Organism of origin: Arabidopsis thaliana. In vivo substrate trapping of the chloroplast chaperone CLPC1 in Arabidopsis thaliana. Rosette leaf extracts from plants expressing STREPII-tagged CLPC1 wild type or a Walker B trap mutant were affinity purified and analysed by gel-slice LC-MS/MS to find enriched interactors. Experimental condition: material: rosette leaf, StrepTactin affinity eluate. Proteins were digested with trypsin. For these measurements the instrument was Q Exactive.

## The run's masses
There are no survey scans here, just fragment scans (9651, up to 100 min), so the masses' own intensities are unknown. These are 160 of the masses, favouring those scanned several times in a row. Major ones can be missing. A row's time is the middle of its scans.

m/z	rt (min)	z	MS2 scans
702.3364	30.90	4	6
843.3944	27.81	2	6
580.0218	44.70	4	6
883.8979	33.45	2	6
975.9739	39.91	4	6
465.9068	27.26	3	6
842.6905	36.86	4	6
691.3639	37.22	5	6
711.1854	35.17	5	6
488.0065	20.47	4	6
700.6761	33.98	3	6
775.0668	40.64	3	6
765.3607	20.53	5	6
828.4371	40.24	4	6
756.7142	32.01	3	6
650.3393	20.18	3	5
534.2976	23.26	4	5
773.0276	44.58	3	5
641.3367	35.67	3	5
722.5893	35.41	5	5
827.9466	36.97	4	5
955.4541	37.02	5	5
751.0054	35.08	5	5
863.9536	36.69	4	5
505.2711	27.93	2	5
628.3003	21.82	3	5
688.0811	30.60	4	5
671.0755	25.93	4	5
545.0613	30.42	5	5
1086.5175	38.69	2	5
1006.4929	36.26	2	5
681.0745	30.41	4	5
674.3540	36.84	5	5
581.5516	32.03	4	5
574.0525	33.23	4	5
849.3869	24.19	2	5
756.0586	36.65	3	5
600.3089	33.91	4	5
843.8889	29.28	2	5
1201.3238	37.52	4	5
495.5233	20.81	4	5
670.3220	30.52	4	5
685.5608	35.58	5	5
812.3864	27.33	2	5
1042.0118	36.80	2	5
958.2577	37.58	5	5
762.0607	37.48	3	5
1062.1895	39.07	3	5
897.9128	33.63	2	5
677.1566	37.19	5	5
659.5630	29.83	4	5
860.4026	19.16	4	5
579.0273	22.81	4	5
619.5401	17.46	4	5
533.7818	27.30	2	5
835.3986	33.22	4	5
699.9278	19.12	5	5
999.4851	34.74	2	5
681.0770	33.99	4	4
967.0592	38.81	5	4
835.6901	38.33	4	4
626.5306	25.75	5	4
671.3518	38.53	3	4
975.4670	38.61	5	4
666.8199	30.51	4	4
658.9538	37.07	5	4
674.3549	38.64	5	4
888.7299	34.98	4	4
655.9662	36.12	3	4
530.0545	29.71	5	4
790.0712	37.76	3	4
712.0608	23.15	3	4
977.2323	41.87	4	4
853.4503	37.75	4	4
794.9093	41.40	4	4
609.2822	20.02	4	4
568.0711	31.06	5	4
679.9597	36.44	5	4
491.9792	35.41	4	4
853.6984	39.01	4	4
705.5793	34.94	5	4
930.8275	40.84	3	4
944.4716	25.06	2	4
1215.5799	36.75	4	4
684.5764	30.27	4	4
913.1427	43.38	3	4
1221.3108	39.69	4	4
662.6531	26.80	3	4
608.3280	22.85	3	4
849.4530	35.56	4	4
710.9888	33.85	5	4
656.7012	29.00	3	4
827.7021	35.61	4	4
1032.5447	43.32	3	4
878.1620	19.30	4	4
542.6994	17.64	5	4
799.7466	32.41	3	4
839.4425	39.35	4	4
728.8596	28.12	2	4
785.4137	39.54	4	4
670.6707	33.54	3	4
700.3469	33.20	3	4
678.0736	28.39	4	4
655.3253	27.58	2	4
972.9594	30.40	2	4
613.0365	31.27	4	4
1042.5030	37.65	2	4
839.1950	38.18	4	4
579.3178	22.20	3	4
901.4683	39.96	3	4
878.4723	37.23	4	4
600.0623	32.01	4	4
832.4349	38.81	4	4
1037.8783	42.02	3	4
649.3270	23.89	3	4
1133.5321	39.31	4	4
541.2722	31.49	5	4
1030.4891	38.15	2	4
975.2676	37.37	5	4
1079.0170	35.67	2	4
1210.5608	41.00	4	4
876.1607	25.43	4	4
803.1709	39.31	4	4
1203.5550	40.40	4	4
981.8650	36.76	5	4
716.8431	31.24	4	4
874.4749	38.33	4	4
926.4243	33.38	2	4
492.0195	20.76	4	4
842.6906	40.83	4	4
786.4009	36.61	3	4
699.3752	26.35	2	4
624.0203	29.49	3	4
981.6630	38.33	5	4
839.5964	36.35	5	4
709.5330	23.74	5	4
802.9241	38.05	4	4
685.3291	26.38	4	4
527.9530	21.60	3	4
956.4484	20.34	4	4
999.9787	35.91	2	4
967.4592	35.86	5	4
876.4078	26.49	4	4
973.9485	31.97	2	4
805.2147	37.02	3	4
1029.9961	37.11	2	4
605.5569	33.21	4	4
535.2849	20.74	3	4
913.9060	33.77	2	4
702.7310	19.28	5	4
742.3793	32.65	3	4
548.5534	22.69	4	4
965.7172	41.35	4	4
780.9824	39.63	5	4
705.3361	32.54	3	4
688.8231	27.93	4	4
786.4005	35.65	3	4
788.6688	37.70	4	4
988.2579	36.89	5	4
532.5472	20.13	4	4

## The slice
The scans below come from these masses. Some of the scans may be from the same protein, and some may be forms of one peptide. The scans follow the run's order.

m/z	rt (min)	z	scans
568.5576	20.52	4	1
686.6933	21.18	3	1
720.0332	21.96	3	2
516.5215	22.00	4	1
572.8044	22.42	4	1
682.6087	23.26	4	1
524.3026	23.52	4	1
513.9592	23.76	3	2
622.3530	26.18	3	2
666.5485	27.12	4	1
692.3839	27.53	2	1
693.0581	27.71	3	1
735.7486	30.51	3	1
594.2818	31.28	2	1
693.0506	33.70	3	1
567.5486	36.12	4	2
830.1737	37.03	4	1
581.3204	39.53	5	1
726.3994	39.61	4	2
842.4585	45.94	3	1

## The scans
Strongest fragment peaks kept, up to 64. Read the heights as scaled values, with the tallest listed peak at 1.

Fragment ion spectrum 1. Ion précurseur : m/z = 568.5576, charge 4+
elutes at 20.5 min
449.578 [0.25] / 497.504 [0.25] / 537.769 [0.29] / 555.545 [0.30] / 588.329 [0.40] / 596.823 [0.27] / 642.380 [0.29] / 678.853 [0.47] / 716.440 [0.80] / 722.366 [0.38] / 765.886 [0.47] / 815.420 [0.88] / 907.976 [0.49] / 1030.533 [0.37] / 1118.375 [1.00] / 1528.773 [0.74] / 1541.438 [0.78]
Fragment assignments: 588.329 -> y6; 596.823 -> b12-18^2+; 642.380 -> b6; 678.853 -> y13^2+; 716.440 -> y7; 722.366 -> y14^2+; 765.886 -> y15^2+; 815.420 -> y16^2+
Peptide call: TKDIALVSSHSAVMDKSTVGPK - 90%
Source protein: Flocculation protein (DUF1296) (At3g07660, Q0WUY5)

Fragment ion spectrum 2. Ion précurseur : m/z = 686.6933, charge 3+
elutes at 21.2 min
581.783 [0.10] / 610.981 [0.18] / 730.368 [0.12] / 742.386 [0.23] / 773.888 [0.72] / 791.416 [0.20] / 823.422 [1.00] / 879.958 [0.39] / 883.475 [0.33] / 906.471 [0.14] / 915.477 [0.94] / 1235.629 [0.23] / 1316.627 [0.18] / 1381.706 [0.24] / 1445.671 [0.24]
Fragment assignments: 730.368 -> y14^2+; 773.888 -> y15^2+; 823.422 -> b8; 879.958 -> y17^2+; 883.475 -> y18-64^2+; 906.471 -> y18-18^2+; 915.477 -> y18^2+; 1235.629 -> y12
Peptide call: DIALVSSHSAVM(ox)DKSTVGPK - 90%
Source protein: Flocculation protein (DUF1296) (At3g07660, Q0WUY5)

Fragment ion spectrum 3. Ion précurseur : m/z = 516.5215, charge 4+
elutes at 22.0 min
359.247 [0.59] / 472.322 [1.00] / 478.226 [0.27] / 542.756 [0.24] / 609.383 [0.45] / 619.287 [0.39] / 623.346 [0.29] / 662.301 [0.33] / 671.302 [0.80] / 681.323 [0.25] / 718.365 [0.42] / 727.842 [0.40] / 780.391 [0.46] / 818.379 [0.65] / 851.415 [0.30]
Fragment assignments: 359.247 -> y3; 472.322 -> y4; 478.226 -> b8^2+; 609.383 -> y5; 619.287 -> b5; 623.346 -> y12^2+; 662.301 -> b13-18^2+; 671.302 -> b13^2+; 727.842 -> b14^2+; 818.379 -> b7
Peptide call: RFDAEQAHGANSGIHIALR - 90%
Source protein: L-ascorbate peroxidase 1, cytosolic (APX1, Q05431)

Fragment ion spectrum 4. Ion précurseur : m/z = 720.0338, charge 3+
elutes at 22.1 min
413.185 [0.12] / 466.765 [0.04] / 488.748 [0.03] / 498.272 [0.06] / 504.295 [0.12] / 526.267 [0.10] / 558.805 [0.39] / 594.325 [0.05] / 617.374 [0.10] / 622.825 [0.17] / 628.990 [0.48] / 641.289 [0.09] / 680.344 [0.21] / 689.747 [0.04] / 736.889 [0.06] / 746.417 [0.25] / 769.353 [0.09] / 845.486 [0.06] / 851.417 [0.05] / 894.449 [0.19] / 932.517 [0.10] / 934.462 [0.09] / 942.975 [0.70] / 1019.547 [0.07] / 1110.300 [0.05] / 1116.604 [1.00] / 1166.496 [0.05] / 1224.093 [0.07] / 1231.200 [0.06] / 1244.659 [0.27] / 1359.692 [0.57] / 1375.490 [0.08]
Fragment assignments: 466.765 -> y8^2+; 504.295 -> y4; 558.805 -> y10^2+; 594.325 -> y11^2+; 617.374 -> y5; 628.990 -> y18^3+; 641.289 -> internal PSNNID; 680.344 -> y13^2+; 736.889 -> y14^2+; 746.417 -> y6; 845.486 -> y7; 894.449 -> y17^2+; 932.517 -> y8; 934.462 -> y18-17^2+; 942.975 -> y18^2+; 1019.547 -> y9; 1116.604 -> y10; 1244.659 -> y12; 1359.692 -> y13
Peptide call: SSVPSNNIDGAPSSVELSKNR - 99%
Source protein: Flocculation protein (DUF1296) (At3g07660, Q0WUY5)

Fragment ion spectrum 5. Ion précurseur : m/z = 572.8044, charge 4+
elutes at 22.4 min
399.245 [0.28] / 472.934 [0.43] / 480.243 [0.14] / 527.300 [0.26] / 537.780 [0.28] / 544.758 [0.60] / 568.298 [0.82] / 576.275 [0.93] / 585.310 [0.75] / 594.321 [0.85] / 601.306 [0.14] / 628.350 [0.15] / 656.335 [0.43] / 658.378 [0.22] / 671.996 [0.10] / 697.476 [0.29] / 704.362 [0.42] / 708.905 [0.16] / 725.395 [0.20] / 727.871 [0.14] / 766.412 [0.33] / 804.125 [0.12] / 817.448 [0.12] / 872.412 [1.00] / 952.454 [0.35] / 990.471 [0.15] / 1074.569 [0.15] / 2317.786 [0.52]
Fragment assignments: 472.934 -> y12^3+; 527.300 -> b4; 537.780 -> y9^2+; 568.298 -> precursor-18^4+; 576.275 -> y5; 585.310 -> y10-18^2+; 594.321 -> y10^2+; 656.335 -> b5; 658.378 -> y11^2+; 704.362 -> y6; 708.905 -> y12^2+; 727.871 -> b12-17^2+; 766.412 -> y13^2+; 817.448 -> y7; 872.412 -> b7; 1074.569 -> y9
Peptide call: RLEQETDTKIEQLKNEASR - 99%
Source protein: V-type proton ATPase subunit G1 (VHA-G1, O82628)

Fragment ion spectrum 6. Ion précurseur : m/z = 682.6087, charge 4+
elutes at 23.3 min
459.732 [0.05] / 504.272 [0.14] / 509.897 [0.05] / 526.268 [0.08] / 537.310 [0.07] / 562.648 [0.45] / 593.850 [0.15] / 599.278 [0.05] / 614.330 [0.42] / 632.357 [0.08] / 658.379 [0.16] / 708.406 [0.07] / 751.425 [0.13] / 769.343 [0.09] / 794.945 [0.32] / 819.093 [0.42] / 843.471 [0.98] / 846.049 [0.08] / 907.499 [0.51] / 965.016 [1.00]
Against scan 4, the neutral mass is about 569.33 Da heavier. Moved by the same mass, divided by the ion's charge: scan 4's y8^2+ to 751.425 (y14^2+ here), y10^2+ to 843.471 (y16^2+ here), y13^2+ to 965.016 (y19^2+ here).
Fragment assignments: 537.310 -> y10^2+; 562.648 -> y16^3+; 593.850 -> y11^2+; 658.379 -> y12^2+; 751.425 -> y14^2+; 794.945 -> y15^2+; 843.471 -> y16^2+; 907.499 -> y18^2+; 965.016 -> y19^2+
Peptide call: SSVPSNNIDGAPSSVELSKNRVAVGSR - 90%
Source protein: Flocculation protein (DUF1296) (At3g07660, Q0WUY5)

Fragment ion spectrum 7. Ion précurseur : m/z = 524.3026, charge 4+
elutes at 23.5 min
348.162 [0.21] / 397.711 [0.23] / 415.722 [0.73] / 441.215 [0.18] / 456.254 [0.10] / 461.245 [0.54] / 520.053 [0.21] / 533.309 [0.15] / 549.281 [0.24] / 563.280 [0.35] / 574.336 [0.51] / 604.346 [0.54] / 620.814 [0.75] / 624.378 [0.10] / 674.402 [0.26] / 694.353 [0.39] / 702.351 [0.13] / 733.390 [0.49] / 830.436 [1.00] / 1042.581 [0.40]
Fragment assignments: 348.162 -> b3-17; 415.722 -> y7^2+; 456.254 -> y8-18^2+; 461.245 -> b4-17; 520.053 -> precursor-17^4+; 533.309 -> y4; 574.336 -> b5-17; 604.346 -> y5; 624.378 -> b11-17^2+; 674.402 -> internal PNHILV; 733.390 -> y6; 830.436 -> y7; 1042.581 -> y9
Peptide call: QHVIIPNHILVPEAERTK - 90%
Source protein: Flocculation protein (DUF1296) (At3g07660, Q0WUY5)

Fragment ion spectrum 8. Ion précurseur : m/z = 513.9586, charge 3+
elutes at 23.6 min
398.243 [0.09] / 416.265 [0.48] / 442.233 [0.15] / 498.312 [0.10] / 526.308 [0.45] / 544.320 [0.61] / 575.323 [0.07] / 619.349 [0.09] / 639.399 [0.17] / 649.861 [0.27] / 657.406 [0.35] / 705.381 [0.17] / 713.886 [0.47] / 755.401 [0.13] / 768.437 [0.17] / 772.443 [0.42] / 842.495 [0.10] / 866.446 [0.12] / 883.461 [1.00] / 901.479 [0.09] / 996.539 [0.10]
Fragment assignments: 416.265 -> y3; 442.233 -> b7^2+; 498.312 -> a4; 526.308 -> b4; 544.320 -> y4; 619.349 -> b10^2+; 639.399 -> b5; 649.861 -> y10^2+; 657.406 -> y5; 705.381 -> y11-17^2+; 713.886 -> y11^2+; 755.401 -> y6-17; 768.437 -> b6; 772.443 -> y6; 866.446 -> b7-17; 883.461 -> b7; 901.479 -> y7; 996.539 -> b8
Peptide call: LQRQLEDLQIQR - 99%
Source protein: Flocculation protein (DUF1296) (At3g07660, Q0WUY5)

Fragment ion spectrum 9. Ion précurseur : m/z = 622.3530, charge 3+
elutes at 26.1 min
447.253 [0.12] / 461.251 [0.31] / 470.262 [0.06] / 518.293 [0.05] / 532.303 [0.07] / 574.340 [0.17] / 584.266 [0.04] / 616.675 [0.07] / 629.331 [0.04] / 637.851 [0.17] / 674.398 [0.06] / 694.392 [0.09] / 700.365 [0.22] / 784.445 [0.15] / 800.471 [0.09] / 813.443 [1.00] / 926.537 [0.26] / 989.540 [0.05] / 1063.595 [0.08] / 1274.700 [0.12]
Fragment assignments: 461.251 -> b4-17; 470.262 -> b8^2+; 518.293 -> b9-17^2+; 532.303 -> y9^2+; 574.340 -> b5-17; 584.266 -> y5-17; 616.675 -> precursor-17^3+; 629.331 -> y11-17^2+; 637.851 -> y11^2+; 674.398 -> internal PNHILV; 694.392 -> y12^2+; 700.365 -> y6; 784.445 -> b7-18; 800.471 -> y14^2+; 813.443 -> y7; 926.537 -> y8; 1063.595 -> y9; 1274.700 -> y11
Peptide call: QHVIIPNHILVPEAER - 90%
Source protein: Flocculation protein (DUF1296) (At3g07660, Q0WUY5)

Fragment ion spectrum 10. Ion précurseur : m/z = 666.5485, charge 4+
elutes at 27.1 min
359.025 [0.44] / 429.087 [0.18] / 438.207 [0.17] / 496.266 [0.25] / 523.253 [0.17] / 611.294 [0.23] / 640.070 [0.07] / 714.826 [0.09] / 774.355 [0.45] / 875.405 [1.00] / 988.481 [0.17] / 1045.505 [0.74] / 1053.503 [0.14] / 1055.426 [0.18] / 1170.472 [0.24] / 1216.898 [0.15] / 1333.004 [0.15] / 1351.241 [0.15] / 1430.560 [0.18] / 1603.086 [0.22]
Fragment assignments: 438.207 -> y7^2+; 496.266 -> y4; 523.253 -> y9^2+; 611.294 -> y5; 774.355 -> y6; 875.405 -> y7; 988.481 -> y8; 1045.505 -> y9
Peptide call: STDFQERESYDM(ox)LGITYDSHPR - 90%
Source protein: NAD(P)H-quinone oxidoreductase subunit J, chloroplastic (ndhJ, P56754)

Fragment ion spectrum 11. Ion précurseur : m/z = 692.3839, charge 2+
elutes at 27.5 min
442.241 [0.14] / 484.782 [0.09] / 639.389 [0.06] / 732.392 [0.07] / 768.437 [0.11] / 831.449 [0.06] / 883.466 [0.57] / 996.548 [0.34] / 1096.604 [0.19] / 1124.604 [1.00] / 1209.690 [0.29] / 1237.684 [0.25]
Relative to scan 8, the neutral mass is about 156.10 Da lighter. Shared peaks include that scan's b5, b6, b7, b7^2+ and b8.
Fragment assignments: 442.241 -> b7^2+; 639.389 -> b5; 768.437 -> b6; 883.466 -> b7; 996.548 -> b8; 1124.604 -> b9; 1209.690 -> a10; 1237.684 -> b10
Peptide call: LQRQLEDLQIQ - 99%
Source protein: Flocculation protein (DUF1296) (At3g07660, Q0WUY5)

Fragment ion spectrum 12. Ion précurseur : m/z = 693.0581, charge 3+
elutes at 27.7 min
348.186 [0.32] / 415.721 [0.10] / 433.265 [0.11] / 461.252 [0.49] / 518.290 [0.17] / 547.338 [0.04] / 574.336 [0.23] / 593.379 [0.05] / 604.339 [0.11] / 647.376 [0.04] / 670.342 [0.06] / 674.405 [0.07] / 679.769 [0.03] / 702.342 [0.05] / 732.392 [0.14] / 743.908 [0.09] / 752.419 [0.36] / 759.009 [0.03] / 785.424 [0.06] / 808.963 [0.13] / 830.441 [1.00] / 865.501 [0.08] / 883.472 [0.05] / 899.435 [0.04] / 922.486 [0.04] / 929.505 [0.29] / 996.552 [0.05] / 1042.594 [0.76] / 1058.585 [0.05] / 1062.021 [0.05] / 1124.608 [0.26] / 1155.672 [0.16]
Against scan 7, the neutral mass is about 17.03 Da lighter. Recurring here: that scan's y5, y7, y7^2+ and y9.
Fragment assignments: 415.721 -> y7^2+; 461.252 -> b4; 518.290 -> b9^2+; 574.336 -> b5; 604.339 -> y5; 743.908 -> y13-17^2+; 752.419 -> y13^2+; 785.424 -> b7; 808.963 -> y14^2+; 830.441 -> y7; 865.501 -> y15^2+; 922.486 -> b8; 929.505 -> y8; 1042.594 -> y9; 1155.672 -> y10
Peptide call: (pyro)-QHVIIPNHILVPEAERTK - 99%
Source protein: Flocculation protein (DUF1296) (At3g07660, Q0WUY5)

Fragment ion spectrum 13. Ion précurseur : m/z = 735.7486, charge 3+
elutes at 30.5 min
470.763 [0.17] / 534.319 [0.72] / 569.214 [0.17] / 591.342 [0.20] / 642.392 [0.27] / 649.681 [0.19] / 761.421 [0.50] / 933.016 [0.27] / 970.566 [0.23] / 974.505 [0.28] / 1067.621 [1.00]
Fragment assignments: 534.319 -> y9^2+; 591.342 -> y10^2+; 933.016 -> y16^2+; 970.566 -> y8; 1067.621 -> y9
Peptide call: VLQNDIDLLNPPAELEKRK - 60%
Source protein: Small ribosomal subunit protein eS27z (RPS27A, O64650) (or a close relative), if the peptide is right

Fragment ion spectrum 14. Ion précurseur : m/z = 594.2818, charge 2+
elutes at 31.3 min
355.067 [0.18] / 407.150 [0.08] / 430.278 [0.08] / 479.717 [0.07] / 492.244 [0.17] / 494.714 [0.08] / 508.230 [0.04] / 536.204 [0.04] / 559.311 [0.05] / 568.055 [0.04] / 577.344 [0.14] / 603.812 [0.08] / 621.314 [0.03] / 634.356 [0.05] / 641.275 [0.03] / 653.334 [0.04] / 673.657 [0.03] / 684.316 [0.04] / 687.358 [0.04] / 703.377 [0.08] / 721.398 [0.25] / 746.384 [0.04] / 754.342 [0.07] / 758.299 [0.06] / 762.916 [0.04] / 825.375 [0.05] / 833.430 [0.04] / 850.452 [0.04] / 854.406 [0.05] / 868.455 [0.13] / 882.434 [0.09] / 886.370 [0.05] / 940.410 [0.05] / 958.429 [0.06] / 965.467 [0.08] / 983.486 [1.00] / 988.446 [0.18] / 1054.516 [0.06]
Fragment assignments: 492.244 -> b9^2+; 536.204 -> y5-18; 577.344 -> b5; 634.356 -> b6; 703.377 -> b7-18; 721.398 -> b7; 758.299 -> y7; 850.452 -> b8-18; 868.455 -> b8; 940.410 -> y9-18; 958.429 -> y9; 965.467 -> b9-18; 983.486 -> b9; 1054.516 -> b10
Peptide call: TKLSFGSFDAD - 99%
Source protein: Flocculation protein (DUF1296) (At3g07660, Q0WUY5)

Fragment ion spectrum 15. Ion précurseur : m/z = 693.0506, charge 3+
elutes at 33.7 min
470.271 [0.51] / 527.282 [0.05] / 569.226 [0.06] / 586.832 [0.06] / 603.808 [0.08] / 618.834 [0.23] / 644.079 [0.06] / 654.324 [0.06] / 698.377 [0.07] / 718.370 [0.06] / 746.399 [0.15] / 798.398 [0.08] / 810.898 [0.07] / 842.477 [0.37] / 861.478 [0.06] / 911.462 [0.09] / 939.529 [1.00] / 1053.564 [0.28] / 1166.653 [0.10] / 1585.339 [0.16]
Fragment assignments: 470.271 -> y8^2+; 527.282 -> y9^2+; 798.398 -> b7; 842.477 -> y7; 939.529 -> y8; 1053.564 -> y9; 1166.653 -> y10
Peptide call: VLQNDIDLLNPPAELEKR - 90%
Source protein: Small ribosomal subunit protein eS27z (RPS27A, O64650) (or a close relative)

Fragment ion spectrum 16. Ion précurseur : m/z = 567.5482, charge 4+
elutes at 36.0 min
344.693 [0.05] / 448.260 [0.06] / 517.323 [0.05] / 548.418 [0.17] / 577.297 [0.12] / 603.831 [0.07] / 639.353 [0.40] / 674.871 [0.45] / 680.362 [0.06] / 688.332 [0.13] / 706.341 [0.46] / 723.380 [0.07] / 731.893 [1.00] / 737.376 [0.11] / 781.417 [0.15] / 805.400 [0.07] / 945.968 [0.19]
Fragment assignments: 448.260 -> b4; 577.297 -> b5; 603.831 -> y10^2+; 639.353 -> y11^2+; 674.871 -> y12^2+; 688.332 -> b6-18; 706.341 -> b6; 723.380 -> y13-17^2+; 731.893 -> y13^2+; 781.417 -> y14^2+; 805.400 -> b7; 945.968 -> y17^2+
Peptide call: KTFAEEVNAAFRDAAEKELK - 90%
Source protein: Glyceraldehyde-3-phosphate dehydrogenase GAPA2, chloroplastic (GAPA2, Q9LPW0)

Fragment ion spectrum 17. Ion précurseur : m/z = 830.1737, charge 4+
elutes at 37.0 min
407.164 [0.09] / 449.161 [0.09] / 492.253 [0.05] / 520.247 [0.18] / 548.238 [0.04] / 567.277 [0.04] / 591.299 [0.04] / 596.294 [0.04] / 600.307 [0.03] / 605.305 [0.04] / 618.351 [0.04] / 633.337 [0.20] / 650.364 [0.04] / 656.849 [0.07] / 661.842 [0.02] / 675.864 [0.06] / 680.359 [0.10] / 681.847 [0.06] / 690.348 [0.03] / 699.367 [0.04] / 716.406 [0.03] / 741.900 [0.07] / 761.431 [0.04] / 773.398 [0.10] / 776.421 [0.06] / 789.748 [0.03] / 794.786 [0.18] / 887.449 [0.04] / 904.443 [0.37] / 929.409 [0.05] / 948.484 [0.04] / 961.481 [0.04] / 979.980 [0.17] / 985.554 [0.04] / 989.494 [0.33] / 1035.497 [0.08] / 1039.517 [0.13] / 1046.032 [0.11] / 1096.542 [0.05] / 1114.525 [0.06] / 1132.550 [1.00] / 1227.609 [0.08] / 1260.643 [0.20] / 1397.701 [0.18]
Fragment assignments: 407.164 -> b4; 492.253 -> y15^3+; 520.247 -> b5; 605.305 -> b11-18^2+; 618.351 -> y6; 633.337 -> b6; 661.842 -> b12-18^2+; 680.359 -> y14^2+; 690.348 -> b13-18^2+; 699.367 -> b13^2+; 761.431 -> b7; 773.398 -> y16^2+; 776.421 -> y8; 904.443 -> y18^2+; 979.980 -> b18^2+; 989.494 -> y20^2+; 1035.497 -> y11; 1039.517 -> b9; 1046.032 -> y21^2+; 1096.542 -> y22^2+; 1114.525 -> y12-18; 1132.550 -> y12; 1227.609 -> b11; 1260.643 -> y13; 1397.701 -> b13
Peptide call: (pyro)-QASHLLKYDSTLGIFDADVKPSGDSALSVDGK - 99%
Source protein: Glyceraldehyde-3-phosphate dehydrogenase GAPA2, chloroplastic (GAPA2, Q9LPW0)

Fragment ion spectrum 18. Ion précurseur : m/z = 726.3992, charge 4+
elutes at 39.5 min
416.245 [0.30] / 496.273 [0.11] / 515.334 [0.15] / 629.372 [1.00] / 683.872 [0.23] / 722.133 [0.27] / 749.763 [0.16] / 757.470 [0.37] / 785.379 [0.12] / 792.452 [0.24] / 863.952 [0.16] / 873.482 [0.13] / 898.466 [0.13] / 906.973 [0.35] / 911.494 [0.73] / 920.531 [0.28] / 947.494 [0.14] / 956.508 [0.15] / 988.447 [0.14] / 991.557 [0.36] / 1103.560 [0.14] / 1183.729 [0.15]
Fragment assignments: 515.334 -> y5; 629.372 -> y6; 683.872 -> y24^4+; 757.470 -> y7; 898.466 -> b16-17^2+; 906.973 -> b16^2+; 911.494 -> y24^3+; 920.531 -> y8; 947.494 -> b17-18^2+; 956.508 -> b17^2+
Peptide call: AVDKDELTVEERNLLSVAYKNVIGAR - 90%
Source protein: 14-3-3-like protein GF14 chi (GRF1, P42643) (or a close relative)

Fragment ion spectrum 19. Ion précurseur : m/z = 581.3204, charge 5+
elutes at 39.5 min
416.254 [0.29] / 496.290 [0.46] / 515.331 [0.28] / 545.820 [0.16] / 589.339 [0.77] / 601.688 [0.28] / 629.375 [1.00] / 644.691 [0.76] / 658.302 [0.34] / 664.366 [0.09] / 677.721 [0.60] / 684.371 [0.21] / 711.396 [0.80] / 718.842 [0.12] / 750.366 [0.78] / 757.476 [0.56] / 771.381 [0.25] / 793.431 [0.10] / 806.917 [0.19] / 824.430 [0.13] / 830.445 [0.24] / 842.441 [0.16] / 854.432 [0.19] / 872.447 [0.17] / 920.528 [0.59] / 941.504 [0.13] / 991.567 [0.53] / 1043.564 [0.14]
The same neutral mass as scan 18, in a different charge state and at about the same time. Shared peaks include scan 18's y5, y6, y7 and y8.
Fragment assignments: 416.254 -> y4; 496.290 -> y9^2+; 515.331 -> y5; 545.820 -> y10^2+; 589.339 -> y11^2+; 601.688 -> y16^3+; 629.375 -> y6; 644.691 -> y17^3+; 658.302 -> b6; 677.721 -> y18^3+; 711.396 -> y19^3+; 750.366 -> b13^2+; 757.476 -> y7; 771.381 -> b7; 806.917 -> b14^2+; 830.445 -> y22^3+; 854.432 -> b8-18; 872.447 -> b8; 920.528 -> y8; 991.567 -> y9
Peptide call: AVDKDELTVEERNLLSVAYKNVIGAR - 99%
Source protein: 14-3-3-like protein GF14 chi (GRF1, P42643) (or a close relative)

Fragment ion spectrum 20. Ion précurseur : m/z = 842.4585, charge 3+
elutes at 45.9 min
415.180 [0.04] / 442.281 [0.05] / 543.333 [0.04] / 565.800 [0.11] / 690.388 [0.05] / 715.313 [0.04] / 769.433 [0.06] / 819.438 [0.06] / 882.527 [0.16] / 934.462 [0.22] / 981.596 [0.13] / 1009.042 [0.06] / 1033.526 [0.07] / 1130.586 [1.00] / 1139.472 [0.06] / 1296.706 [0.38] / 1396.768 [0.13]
Fragment assignments: 415.180 -> internal DELG; 442.281 -> y4; 543.333 -> y5; 565.800 -> y10^2+; 690.388 -> y6; 769.433 -> b7; 819.438 -> y7; 882.527 -> b8; 934.462 -> y8; 981.596 -> b9; 1033.526 -> y9; 1130.586 -> y10; 1296.706 -> b12
Peptide call: KLLDELGIVAEDVPVDEFTPLGR - 99%
Source protein: Isopentenyl-diphosphate Delta-isomerase II, chloroplastic (IPP2, Q42553)

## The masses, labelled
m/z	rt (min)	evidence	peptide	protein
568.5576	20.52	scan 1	TKDIALVSSHSAVMDKSTVGPK	Flocculation protein (DUF1296) (Q0WUY5)
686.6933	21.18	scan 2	DIALVSSHSAVM(ox)DKSTVGPK	Flocculation protein (DUF1296) (Q0WUY5)
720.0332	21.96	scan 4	SSVPSNNIDGAPSSVELSKNR	Flocculation protein (DUF1296) (Q0WUY5)
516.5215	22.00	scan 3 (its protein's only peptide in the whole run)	RFDAEQAHGANSGIHIALR	APX1 (rests on one peptide)
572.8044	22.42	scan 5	RLEQETDTKIEQLKNEASR	VHA-G1
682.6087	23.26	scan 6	SSVPSNNIDGAPSSVELSKNRVAVGSR	Flocculation protein (DUF1296) (Q0WUY5)
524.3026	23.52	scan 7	QHVIIPNHILVPEAERTK	Flocculation protein (DUF1296) (Q0WUY5)
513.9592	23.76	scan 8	LQRQLEDLQIQR	Flocculation protein (DUF1296) (Q0WUY5)
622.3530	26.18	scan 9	QHVIIPNHILVPEAER	Flocculation protein (DUF1296) (Q0WUY5)
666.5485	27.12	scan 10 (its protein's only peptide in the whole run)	STDFQERESYDM(ox)LGITYDSHPR	ndhJ (rests on one peptide)
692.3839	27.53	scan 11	LQRQLEDLQIQ	Flocculation protein (DUF1296) (Q0WUY5)
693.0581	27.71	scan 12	(pyro)-QHVIIPNHILVPEAERTK	Flocculation protein (DUF1296) (Q0WUY5)
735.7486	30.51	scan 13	VLQNDIDLLNPPAELEKRK (uncertain)	RPS27A (or a close relative), if the peptide is right
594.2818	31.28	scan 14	TKLSFGSFDAD	Flocculation protein (DUF1296) (Q0WUY5)
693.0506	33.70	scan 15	VLQNDIDLLNPPAELEKR	RPS27A (or a close relative)
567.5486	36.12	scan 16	KTFAEEVNAAFRDAAEKELK	GAPA2
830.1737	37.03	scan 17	(pyro)-QASHLLKYDSTLGIFDADVKPSGDSALSVDGK	GAPA2
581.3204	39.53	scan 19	AVDKDELTVEERNLLSVAYKNVIGAR	GRF1 (or a close relative)
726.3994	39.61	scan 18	AVDKDELTVEERNLLSVAYKNVIGAR	GRF1 (or a close relative)
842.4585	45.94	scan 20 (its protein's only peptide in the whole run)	KLLDELGIVAEDVPVDEFTPLGR	IPP2 (rests on one peptide)

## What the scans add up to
- Scans 1, 2, 4, 6, 7, 8, 9, 11, 12 and 14: 9 peptides of Flocculation protein (DUF1296) (At3g07660, Q0WUY5). These scans cover residues 136-157, 181-207 and 355-393 of its 841 residues.
- Scans 16 and 17: 2 peptides of Glyceraldehyde-3-phosphate dehydrogenase GAPA2, chloroplastic (GAPA2, Q9LPW0). These scans cover residues 104-135 and 315-334 of its 399 residues.